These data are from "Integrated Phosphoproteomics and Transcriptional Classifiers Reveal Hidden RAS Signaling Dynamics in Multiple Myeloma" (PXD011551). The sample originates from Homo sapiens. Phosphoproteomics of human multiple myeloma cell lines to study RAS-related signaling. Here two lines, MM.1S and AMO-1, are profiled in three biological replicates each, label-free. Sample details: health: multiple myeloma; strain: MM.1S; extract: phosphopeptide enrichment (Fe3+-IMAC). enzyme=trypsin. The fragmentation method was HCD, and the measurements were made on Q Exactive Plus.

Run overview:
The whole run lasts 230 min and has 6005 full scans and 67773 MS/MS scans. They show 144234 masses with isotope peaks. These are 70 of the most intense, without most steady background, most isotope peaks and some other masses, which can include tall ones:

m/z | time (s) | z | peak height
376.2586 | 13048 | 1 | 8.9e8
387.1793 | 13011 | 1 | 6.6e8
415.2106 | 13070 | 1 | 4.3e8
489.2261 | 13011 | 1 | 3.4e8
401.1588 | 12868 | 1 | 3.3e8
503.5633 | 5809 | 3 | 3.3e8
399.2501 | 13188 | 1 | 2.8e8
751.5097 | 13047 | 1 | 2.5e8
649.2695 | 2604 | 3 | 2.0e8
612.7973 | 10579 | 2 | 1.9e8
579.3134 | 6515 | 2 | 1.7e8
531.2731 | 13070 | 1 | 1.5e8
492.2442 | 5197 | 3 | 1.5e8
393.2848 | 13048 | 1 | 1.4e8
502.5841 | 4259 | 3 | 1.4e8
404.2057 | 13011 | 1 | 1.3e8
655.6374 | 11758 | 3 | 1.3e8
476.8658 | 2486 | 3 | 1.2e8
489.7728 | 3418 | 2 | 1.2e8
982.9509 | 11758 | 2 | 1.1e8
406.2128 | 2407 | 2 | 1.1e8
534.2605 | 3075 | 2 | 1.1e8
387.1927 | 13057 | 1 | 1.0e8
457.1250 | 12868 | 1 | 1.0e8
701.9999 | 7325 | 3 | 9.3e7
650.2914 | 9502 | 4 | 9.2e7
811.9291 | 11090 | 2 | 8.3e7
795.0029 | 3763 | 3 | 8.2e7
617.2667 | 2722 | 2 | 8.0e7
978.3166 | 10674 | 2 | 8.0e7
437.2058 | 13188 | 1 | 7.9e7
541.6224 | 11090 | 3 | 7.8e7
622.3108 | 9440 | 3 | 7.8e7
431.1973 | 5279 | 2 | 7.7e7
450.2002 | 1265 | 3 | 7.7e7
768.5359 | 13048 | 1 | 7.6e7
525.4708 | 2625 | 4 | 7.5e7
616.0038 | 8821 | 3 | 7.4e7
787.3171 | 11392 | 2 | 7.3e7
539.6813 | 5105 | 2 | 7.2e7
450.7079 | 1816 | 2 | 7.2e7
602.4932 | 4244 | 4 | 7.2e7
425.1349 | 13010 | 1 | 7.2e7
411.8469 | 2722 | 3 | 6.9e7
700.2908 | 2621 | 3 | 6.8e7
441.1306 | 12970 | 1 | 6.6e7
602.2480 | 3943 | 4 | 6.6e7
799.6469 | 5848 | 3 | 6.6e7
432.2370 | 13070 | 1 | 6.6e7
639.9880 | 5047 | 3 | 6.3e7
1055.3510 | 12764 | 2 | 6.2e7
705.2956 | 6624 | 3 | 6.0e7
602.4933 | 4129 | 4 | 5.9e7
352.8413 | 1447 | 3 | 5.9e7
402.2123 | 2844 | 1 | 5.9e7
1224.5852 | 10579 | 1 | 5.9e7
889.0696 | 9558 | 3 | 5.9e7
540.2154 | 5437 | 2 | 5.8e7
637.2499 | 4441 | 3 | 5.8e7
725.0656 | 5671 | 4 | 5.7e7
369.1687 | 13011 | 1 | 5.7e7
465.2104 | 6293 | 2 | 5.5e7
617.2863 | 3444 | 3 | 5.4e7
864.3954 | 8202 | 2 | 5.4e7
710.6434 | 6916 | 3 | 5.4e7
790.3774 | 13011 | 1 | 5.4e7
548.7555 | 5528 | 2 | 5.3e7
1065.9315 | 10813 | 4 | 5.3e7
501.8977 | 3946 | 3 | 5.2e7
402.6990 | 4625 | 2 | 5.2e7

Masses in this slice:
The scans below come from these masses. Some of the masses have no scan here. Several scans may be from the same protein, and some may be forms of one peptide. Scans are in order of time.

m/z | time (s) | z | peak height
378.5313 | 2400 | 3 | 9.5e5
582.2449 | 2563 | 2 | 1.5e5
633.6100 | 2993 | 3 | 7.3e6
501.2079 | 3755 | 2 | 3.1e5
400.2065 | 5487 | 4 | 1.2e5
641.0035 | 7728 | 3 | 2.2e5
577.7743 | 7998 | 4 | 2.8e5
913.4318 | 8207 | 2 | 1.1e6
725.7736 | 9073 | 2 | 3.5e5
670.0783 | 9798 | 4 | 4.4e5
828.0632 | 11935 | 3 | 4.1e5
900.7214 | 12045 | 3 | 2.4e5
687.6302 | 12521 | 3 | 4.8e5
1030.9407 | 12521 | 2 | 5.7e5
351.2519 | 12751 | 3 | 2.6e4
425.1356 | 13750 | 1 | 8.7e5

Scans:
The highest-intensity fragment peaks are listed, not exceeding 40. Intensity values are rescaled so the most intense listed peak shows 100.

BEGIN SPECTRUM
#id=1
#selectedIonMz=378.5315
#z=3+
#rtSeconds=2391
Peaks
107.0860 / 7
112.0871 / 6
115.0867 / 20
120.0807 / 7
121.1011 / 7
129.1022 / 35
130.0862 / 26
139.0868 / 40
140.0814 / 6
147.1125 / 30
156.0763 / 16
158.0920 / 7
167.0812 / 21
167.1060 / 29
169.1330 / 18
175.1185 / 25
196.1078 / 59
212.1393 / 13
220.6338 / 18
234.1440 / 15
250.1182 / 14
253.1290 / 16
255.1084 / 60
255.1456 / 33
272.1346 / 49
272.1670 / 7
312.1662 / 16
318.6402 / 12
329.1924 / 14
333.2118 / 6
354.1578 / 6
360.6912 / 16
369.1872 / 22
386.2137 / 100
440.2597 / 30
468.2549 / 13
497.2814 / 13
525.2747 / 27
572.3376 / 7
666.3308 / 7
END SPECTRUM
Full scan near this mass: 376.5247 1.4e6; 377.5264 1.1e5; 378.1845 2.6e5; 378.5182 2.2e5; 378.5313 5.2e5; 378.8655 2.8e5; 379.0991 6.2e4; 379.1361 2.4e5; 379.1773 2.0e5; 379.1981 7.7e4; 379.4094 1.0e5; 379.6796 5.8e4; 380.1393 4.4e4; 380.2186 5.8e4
Top hit: unidentified

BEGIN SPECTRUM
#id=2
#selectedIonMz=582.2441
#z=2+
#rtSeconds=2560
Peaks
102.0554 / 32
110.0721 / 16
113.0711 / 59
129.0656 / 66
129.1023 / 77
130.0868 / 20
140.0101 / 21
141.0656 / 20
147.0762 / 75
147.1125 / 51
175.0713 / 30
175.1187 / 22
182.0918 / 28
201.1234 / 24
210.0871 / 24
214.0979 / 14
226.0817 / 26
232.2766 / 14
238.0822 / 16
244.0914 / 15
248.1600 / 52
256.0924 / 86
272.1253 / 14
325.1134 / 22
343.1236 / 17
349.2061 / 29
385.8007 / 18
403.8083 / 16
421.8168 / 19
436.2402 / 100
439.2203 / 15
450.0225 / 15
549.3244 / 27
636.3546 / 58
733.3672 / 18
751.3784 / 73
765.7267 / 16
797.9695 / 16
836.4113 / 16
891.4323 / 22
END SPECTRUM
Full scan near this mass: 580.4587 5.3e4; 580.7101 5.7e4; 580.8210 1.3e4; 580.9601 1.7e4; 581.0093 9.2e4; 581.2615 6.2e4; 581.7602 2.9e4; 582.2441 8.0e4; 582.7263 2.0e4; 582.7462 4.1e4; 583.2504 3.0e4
Top hit: SSS[Phospho]ADSLSTTK [95%]
Protein: Exonuclease 1 (EXO1, Q9UQ84)
Ions assigned:
y1-H2O: 129.1023
y1-NH3: 130.0868
a2: 147.0762
y1: 147.1125
b2: 175.0713
int. SL: 201.1234
b3-H3PO4: 244.0914
y2: 248.1600
y3: 349.2061
y4: 436.2402
y5: 549.3244
y6: 636.3546
y7-H2O: 733.3672
y7: 751.3784
y9-H3PO4: 891.4323

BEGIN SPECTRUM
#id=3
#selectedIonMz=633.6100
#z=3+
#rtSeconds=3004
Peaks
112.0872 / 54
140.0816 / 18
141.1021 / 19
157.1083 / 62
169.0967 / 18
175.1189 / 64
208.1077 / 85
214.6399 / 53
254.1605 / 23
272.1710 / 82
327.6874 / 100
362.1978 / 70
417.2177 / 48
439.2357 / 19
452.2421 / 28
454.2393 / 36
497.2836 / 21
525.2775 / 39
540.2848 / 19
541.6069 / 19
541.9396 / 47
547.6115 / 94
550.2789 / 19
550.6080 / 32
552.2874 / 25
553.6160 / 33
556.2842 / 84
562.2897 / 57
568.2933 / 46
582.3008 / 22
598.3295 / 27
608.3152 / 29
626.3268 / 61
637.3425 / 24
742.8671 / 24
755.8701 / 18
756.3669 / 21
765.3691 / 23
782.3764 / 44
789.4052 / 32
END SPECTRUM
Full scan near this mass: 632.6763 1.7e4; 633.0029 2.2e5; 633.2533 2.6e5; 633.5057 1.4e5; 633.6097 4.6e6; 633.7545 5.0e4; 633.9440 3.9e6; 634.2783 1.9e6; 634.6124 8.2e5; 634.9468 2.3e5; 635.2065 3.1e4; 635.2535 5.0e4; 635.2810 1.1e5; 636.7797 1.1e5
Top hit: RPAEATSS[Phospho]PTS[Phospho]PERPR [60%]; or RPAEATS[Phospho]SPTS[Phospho]PERPR [30%]
The peaks do not settle the modification site.
Protein: Multiple myeloma tumor-associated protein 2 (MMTAG2, Q9BU76)
Ions assigned under the best match:
immonium R-NH3: 112.0872
y1-H2O: 157.1083
y1: 175.1189
y3++: 214.6399
b2: 254.1605
y2: 272.1710
y5++: 327.6874
y6-H3PO4++: 362.1978
b4: 454.2393
a5: 497.2836
b5: 525.2775
y4-NH3: 540.2848
a6: 598.3295
b6-H2O: 608.3152
b6: 626.3268
y5-NH3: 637.3425
b8-H3PO4: 782.3764

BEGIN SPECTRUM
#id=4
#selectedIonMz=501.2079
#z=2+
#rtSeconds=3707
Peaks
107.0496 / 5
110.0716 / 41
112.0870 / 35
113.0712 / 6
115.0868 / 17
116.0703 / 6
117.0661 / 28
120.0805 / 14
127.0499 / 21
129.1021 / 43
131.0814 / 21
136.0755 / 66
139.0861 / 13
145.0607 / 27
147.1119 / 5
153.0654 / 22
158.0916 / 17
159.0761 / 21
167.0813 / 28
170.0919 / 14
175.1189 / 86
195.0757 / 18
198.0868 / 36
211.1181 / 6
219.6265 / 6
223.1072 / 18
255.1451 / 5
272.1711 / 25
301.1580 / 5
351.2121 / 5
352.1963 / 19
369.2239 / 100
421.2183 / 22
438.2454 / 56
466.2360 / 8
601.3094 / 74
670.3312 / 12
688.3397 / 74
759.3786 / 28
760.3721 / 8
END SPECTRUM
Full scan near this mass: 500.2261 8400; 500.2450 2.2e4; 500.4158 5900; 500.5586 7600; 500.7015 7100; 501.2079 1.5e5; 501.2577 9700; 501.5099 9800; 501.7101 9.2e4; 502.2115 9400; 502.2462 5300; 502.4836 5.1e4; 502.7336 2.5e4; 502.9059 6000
Top hit: GSASYS[Phospho]PPR [99%]
Protein: Protein POLR1D, isoform 2 (POLR1D, P0DPB5)
Ions assigned:
immonium R-NH3: 112.0870
a2: 117.0661
b2-H2O: 127.0499
int. SA-CO: 131.0814
immonium Y: 136.0755
b2: 145.0607
y1-NH3: 158.0916
int. SA: 159.0761
y1: 175.1189
b3-H2O: 198.0868
y4-H3PO4++: 219.6265
y2-NH3: 255.1451
y2: 272.1711
y5-H3PO4++: 301.1580
y3-H2O: 351.2121
y3-NH3: 352.1963
y3: 369.2239
y4-H3PO4: 438.2454
y5-H3PO4: 601.3094
y6-H3PO4: 688.3397
y7-H3PO4: 759.3786

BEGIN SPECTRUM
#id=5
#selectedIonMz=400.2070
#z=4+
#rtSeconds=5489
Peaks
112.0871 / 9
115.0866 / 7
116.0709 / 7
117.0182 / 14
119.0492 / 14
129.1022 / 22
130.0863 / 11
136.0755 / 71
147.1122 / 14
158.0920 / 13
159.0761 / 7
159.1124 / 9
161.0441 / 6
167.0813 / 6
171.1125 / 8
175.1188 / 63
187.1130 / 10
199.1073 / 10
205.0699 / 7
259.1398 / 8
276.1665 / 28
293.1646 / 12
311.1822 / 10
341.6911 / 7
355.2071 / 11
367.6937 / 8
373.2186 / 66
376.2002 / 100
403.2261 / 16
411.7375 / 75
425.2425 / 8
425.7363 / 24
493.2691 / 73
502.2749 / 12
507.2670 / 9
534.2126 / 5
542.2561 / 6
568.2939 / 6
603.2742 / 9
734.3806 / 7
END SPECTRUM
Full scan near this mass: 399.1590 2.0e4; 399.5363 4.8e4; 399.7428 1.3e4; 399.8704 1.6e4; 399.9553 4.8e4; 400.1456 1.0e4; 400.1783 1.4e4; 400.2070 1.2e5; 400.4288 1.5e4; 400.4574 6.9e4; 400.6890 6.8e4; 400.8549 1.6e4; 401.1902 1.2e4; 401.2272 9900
Top hit: ASNRRPS[Phospho]VYLPTR as its M+1 isotope [90%]
Protein: DET1- and DDB1-associated protein 1 (DDA1, Q9BW61)
Ions assigned:
immonium R-NH3: 112.0871
immonium Y: 136.0755
y1-NH3: 158.0920
b2: 159.0761
int. PT-CO: 171.1125
y1: 175.1188
y3++: 187.1130
int. PT: 199.1073
y2-NH3: 259.1398
y2: 276.1665
b5++: 293.1646
b6++: 341.6911
y3-H2O: 355.2071
y3: 373.2186
b7-H3PO4++: 376.2002
b8-H3PO4++: 425.7363
b9-H3PO4++: 507.2670
b5-NH3: 568.2939

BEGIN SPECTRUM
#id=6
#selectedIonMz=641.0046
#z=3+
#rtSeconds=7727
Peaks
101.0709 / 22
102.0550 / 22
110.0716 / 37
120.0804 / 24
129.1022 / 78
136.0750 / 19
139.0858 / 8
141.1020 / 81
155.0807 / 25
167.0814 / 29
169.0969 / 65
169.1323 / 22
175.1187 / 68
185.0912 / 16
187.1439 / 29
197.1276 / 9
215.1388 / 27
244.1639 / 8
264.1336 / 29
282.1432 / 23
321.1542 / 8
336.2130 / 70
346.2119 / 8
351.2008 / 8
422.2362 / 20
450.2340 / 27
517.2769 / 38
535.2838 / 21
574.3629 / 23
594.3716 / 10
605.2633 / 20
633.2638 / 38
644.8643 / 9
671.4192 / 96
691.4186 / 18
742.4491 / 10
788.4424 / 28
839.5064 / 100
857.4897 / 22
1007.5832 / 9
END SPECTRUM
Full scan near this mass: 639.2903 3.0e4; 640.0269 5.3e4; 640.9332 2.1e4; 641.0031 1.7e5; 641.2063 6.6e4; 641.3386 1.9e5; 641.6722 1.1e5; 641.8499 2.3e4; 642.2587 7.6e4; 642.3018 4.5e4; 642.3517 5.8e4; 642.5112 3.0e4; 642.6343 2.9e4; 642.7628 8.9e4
Top hit: APST[Phospho]PVPPSPAPAPGLTKR [60%]; or APS[Phospho]TPVPPSPAPAPGLTKR [25%]
The peaks do not settle the modification site.
Protein: Microspherule protein 1 (MCRS1, Q96EZ8)
Ions assigned under the best match:
a2: 141.1020
int. PG: 155.0807
int. PS-H2O: 167.0814
b2: 169.0969
int. PV-CO: 169.1323
y1: 175.1187
int. PS: 185.0912
int. LT-CO: 187.1439
int. PV: 197.1276
int. LT: 215.1388
int. PPS-H2O: 264.1336
int. PPS: 282.1432
y6++: 336.2130
int. PPSPA: 450.2340
b6-H3PO4: 535.2838
y5: 574.3629
a6: 605.2633
b6: 633.2638
y13++: 644.8643
y6: 671.4192
y7: 742.4491
y8: 839.5064

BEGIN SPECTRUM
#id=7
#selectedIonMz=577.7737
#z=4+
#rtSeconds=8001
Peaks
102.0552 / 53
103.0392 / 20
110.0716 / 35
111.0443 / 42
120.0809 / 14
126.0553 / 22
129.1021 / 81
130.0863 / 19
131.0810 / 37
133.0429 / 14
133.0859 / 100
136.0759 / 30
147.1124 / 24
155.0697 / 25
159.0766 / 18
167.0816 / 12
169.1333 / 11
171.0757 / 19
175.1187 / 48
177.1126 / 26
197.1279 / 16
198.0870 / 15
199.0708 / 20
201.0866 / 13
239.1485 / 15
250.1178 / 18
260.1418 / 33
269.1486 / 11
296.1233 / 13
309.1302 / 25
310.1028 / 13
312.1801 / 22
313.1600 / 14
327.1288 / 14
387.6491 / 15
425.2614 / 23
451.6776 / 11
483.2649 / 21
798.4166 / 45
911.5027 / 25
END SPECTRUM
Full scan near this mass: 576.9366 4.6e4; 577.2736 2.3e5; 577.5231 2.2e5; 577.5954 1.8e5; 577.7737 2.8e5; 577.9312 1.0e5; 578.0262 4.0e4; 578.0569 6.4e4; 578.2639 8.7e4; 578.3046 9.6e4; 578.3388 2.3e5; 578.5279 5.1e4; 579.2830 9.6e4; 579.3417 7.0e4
Top hit: QSELSAEES[Phospho]PEKLGTSQLHR as its M+2 isotope [65%]; or QSELS[Phospho]AEESPEKLGTSQLHR as its M+2 isotope [20%]; or QS[Phospho]ELSAEESPEKLGTSQLHR as its M+2 isotope [5%]
The peaks do not settle the modification site.
Protein: Coiled-coil domain-containing protein 93 (CCDC93, Q567U6)
Ions assigned under the best match:
immonium E: 102.0552
immonium H: 110.0716
y1: 175.1187
b2-H2O: 198.0870
b2-NH3: 199.0708
y2: 312.1801
b3-H2O: 327.1288
y3: 425.2614
y7: 798.4166
y8: 911.5027

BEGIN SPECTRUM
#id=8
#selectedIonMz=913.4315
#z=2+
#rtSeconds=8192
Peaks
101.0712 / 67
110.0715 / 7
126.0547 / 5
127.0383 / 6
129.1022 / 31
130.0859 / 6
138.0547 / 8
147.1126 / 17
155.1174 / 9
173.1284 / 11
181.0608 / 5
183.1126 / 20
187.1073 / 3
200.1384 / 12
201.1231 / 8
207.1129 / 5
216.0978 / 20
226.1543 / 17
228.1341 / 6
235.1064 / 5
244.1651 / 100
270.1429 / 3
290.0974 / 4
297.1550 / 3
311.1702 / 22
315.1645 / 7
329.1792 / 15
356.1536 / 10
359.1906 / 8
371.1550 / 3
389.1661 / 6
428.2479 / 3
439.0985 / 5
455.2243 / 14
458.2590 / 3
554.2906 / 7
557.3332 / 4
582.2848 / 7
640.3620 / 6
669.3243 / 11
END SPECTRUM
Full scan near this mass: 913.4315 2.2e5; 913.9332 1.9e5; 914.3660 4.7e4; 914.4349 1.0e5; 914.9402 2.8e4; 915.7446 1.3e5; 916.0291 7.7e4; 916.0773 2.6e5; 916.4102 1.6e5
Top hit: LSQVSDSVSGQT[Phospho]VVDPK [45%]; or LSQVSDSVS[Phospho]GQTVVDPK [25%]; or LSQVSDS[Phospho]VSGQTVVDPK [20%]; or LSQVS[Phospho]DSVSGQTVVDPK [5%]
The peaks do not settle the modification site.
Protein: Pre-mRNA-processing factor 6 (PRPF6, O94906)
Ions assigned under the best match:
immonium Q: 101.0712
y1-H2O: 129.1022
y1-NH3: 130.0859
y1: 147.1126
a2: 173.1284
b2-H2O: 183.1126
int. VS: 187.1073
int. QV-CO: 200.1384
b2: 201.1231
int. SQ: 216.0978
y2-H2O: 226.1543
int. QV: 228.1341
y2: 244.1651
int. SDS: 290.0974
int. SQV-H2O: 297.1550
b3-H2O: 311.1702
int. SQV: 315.1645
b3: 329.1792
y3: 359.1906
int. VSDS: 389.1661
b4: 428.2479
y4: 458.2590
y5: 557.3332
y6-H3PO4: 640.3620

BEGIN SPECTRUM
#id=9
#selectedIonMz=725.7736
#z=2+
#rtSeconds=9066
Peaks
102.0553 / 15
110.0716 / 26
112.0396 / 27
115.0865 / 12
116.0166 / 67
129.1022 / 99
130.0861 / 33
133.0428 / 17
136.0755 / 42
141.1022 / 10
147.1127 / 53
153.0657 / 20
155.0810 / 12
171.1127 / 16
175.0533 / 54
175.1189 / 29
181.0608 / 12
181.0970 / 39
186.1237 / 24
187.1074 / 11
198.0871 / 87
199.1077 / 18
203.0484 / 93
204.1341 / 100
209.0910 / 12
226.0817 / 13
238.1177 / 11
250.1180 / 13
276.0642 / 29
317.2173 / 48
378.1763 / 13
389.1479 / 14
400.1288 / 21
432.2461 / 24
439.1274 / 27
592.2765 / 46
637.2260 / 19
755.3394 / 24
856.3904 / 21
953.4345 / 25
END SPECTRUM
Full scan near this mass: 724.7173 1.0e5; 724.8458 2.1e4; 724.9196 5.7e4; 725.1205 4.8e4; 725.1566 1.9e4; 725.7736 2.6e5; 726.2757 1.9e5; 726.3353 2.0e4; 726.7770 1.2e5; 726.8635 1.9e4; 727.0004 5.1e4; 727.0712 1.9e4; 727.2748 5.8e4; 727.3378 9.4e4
Top hit: [Acetyl]-C[Carbamidomethyl]NT[Phospho]PTYC[Carbamidomethyl]DLGK [99%]
Protein: Non-selective voltage-gated ion channel VDAC3 (VDAC3, Q9Y277)
Ions assigned:
y1-H2O: 129.1022
y1-NH3: 130.0861
immonium C(cam): 133.0428
immonium Y: 136.0755
y1: 147.1127
int. LG: 171.1127
a1: 175.0533
int. PT-H2O: 181.0970
y2-H2O: 186.1237
y2-NH3: 187.1074
int. PT: 199.1077
b1: 203.0484
y2: 204.1341
int. C[Carbamidomethyl]D: 276.0642
y3: 317.2173
y6++: 378.1763
int. C[Carbamidomethyl]DL: 389.1479
b3-H3PO4: 400.1288
y4: 432.2461
int. YC[Carbamidomethyl]D: 439.1274
y5: 592.2765
int. PTYC[Carbamidomethyl]D: 637.2260
y6: 755.3394
y7: 856.3904
y8: 953.4345

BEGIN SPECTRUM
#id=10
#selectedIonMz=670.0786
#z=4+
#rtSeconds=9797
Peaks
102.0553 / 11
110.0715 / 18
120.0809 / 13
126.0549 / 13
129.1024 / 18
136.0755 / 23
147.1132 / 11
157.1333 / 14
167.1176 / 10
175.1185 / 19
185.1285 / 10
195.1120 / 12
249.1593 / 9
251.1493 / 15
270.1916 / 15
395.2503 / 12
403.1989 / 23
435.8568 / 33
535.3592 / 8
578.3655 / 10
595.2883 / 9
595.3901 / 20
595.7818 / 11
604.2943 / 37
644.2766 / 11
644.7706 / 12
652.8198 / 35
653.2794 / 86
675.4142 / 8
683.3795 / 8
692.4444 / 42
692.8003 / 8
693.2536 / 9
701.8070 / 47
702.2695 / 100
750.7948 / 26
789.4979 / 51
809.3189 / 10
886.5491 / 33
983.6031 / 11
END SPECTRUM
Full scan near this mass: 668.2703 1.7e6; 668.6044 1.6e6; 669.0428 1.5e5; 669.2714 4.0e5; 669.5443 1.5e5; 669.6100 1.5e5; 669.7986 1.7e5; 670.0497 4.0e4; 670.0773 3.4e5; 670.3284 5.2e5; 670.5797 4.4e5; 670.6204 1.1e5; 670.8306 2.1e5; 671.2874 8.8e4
Top hit: RLS[Phospho]SSES[Phospho]PQRDPPPPPPPPPLLR [35%]; or RLSS[Phospho]SES[Phospho]PQRDPPPPPPPPPLLR [25%]; or RLSSS[Phospho]ES[Phospho]PQRDPPPPPPPPPLLR [20%]; or RLS[Phospho]SS[Phospho]ESPQRDPPPPPPPPPLLR [5%]
The peaks do not settle the modification site.
Protein: Testis-specific Y-encoded-like protein 2 (TSPYL2, Q9H2G4)
Ions assigned under the best match:
immonium E: 102.0553
int. PP-CO: 167.1176
y1: 175.1185
int. PP: 195.1120
b2: 270.1916
y7++: 395.2503
y5-NH3: 578.3655
y5: 595.3901
b11-H3PO4++: 653.2794
y6-NH3: 675.4142
y6: 692.4444
b12-H3PO4++: 701.8070
b11++: 702.2695
b12++: 750.7948
y7: 789.4979
b7-H3PO4: 809.3189
y8: 886.5491
y9: 983.6031

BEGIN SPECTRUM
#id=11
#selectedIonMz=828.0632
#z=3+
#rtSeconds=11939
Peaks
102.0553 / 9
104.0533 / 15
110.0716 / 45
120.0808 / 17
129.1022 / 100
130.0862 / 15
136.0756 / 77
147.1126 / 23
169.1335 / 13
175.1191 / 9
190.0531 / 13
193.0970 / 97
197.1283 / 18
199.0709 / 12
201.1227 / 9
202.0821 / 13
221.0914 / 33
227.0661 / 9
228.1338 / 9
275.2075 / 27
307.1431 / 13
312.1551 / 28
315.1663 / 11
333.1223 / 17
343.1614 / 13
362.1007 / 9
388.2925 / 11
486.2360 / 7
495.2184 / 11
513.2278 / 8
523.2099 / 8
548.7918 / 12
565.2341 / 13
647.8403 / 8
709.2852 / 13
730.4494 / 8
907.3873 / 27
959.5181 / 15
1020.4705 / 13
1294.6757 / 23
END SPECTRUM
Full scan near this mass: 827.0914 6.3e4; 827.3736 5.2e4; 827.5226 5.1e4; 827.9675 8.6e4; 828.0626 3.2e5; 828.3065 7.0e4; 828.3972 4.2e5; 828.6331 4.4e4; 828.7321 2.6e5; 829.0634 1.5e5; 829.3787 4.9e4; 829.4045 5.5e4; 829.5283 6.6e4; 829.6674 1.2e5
Top hit: GYLTDLNS[Phospho]MIPTHGGDINDIKK [50%]; or GYLT[Phospho]DLNSMIPTHGGDINDIKK [35%]; or none of these [15%]
The peaks do not settle the modification site.
Protein: Pre-mRNA-processing factor 6 (PRPF6, O94906)
Ions assigned under the best match:
immonium M: 104.0533
immonium H: 110.0716
y1-H2O: 129.1022
y1-NH3: 130.0862
immonium Y: 136.0756
y1: 147.1126
a2: 193.0970
b2: 221.0914
int. LN: 228.1338
y2: 275.2075
int. DLN: 343.1614
y3: 388.2925
y10++: 548.7918
int. PTHGGD: 565.2341
y12++: 647.8403
y6: 730.4494
y9: 959.5181
y12: 1294.6757

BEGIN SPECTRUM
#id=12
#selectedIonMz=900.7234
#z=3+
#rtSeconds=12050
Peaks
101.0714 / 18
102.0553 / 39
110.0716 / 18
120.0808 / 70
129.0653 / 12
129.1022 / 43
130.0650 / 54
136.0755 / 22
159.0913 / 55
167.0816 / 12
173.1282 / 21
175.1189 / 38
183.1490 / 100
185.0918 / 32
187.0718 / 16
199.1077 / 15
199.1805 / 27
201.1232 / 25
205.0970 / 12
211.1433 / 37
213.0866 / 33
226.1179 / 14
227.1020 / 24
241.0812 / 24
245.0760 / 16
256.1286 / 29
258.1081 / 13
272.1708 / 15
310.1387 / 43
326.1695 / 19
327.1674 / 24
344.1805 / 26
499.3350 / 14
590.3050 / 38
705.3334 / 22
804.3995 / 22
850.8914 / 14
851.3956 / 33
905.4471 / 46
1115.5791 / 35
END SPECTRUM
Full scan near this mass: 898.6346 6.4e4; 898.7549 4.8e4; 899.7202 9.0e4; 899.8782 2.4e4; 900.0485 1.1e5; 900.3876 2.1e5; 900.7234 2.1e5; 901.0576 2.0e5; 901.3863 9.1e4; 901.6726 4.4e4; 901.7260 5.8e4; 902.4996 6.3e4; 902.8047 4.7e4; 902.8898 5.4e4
Top hit: ILDEDS[Phospho]WSDGEQEPITVDQTWR as its M+1 isotope [45%]; or ILDEDSWS[Phospho]DGEQEPITVDQTWR as its M+1 isotope [45%]
The peaks do not settle the modification site.
Protein: KAT8 regulatory NSL complex subunit 2 (KANSL2, Q9H9L4)
Ions assigned under the best match:
immonium Q: 101.0714
immonium E: 102.0553
immonium W: 159.0913
y1: 175.1189
a2: 199.1805
y4: 590.3050
y5: 705.3334
y6: 804.3995
y7: 905.4471
y9: 1115.5791

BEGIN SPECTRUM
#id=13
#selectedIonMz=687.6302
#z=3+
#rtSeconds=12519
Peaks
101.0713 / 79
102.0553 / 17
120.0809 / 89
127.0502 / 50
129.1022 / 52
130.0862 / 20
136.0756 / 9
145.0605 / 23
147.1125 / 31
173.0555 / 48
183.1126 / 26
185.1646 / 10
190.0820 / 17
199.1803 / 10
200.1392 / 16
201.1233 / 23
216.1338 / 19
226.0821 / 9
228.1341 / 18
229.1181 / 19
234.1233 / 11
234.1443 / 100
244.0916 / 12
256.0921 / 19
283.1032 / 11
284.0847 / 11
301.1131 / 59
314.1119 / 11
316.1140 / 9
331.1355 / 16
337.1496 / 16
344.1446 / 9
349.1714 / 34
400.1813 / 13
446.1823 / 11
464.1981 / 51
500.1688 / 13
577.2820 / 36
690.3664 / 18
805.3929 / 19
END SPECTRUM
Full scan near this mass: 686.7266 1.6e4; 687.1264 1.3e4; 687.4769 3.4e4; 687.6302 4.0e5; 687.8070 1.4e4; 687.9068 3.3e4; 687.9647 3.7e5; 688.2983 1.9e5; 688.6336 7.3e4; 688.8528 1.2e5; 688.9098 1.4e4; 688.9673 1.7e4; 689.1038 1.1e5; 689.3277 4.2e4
Top hit: GDQVLNFS[Phospho]DAEDLIDDSK [99%]
Protein: Microspherule protein 1 (MCRS1, Q96EZ8)
Ions assigned:
immonium Q: 101.0713
immonium E: 102.0553
immonium F: 120.0809
y1-H2O: 129.1022
y1-NH3: 130.0862
a2: 145.0605
y1: 147.1125
b2: 173.0555
int. QV-CO: 200.1392
int. DL-CO: 201.1233
y2-H2O: 216.1338
int. QV: 228.1341
int. DL: 229.1181
y2: 234.1443
int. DQ: 244.0916
b3-H2O: 283.1032
b3-NH3: 284.0847
b3: 301.1131
int. DAE: 316.1140
int. IDD: 344.1446
y3: 349.1714
b4: 400.1813
y4: 464.1981
y5: 577.2820
y6: 690.3664
y7: 805.3929

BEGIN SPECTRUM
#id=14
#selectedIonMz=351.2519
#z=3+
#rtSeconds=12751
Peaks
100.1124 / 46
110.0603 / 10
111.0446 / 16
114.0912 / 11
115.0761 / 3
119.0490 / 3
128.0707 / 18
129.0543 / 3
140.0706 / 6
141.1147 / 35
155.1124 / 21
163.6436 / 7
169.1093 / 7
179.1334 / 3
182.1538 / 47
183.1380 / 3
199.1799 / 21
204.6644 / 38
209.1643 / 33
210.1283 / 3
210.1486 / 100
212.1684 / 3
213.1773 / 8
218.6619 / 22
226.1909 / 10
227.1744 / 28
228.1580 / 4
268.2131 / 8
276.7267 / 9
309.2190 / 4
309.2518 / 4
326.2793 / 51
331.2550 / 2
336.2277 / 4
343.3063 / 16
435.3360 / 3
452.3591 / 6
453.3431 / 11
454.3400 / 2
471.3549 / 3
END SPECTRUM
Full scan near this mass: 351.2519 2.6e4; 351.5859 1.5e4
Top hit: unassigned

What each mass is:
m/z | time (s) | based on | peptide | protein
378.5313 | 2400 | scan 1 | unlabelled | -
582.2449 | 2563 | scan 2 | SSS[Phospho]ADSLSTTK | EXO1
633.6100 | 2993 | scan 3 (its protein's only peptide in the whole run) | RPAEATSS[Phospho]PTS[Phospho]PERPR (site uncertain) | MMTAG2 (rests on one peptide)
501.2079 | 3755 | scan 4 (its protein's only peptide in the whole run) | GSASYS[Phospho]PPR | POLR1D (rests on one peptide)
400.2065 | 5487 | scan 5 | ASNRRPS[Phospho]VYLPTR as its M+1 isotope | DDA1
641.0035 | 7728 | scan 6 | APST[Phospho]PVPPSPAPAPGLTKR (site uncertain) | MCRS1
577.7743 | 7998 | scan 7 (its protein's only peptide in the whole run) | QSELSAEES[Phospho]PEKLGTSQLHR as its M+2 isotope (site uncertain) | CCDC93 (rests on one peptide)
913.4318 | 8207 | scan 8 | LSQVSDSVSGQT[Phospho]VVDPK (site uncertain) | PRPF6
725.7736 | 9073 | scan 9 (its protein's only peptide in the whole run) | [Acetyl]-C[Carbamidomethyl]NT[Phospho]PTYC[Carbamidomethyl]DLGK | VDAC3 (rests on one peptide)
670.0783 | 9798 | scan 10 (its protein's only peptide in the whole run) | RLS[Phospho]SSES[Phospho]PQRDPPPPPPPPPLLR (site uncertain) | TSPYL2 (rests on one peptide)
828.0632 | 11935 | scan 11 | GYLTDLNS[Phospho]MIPTHGGDINDIKK (site uncertain) | PRPF6
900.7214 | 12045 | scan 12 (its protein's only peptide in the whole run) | ILDEDS[Phospho]WSDGEQEPITVDQTWR as its M+1 isotope (site uncertain) | KANSL2 (rests on one peptide)
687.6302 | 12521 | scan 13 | GDQVLNFS[Phospho]DAEDLIDDSK | MCRS1
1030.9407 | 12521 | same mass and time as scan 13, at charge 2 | GDQVLNFS[Phospho]DAEDLIDDSK | MCRS1
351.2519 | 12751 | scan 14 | unlabelled | -
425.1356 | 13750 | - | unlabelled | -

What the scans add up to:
- Scans 6 and 13: 2 peptides of Microspherule protein 1 (MCRS1, Q96EZ8). These scans cover residues 100-118 and 275-292 of its 462 residues.
- Scans 8 and 11: 2 peptides of Pre-mRNA-processing factor 6 (PRPF6, O94906). These scans cover residues 255-293 of its 941 residues.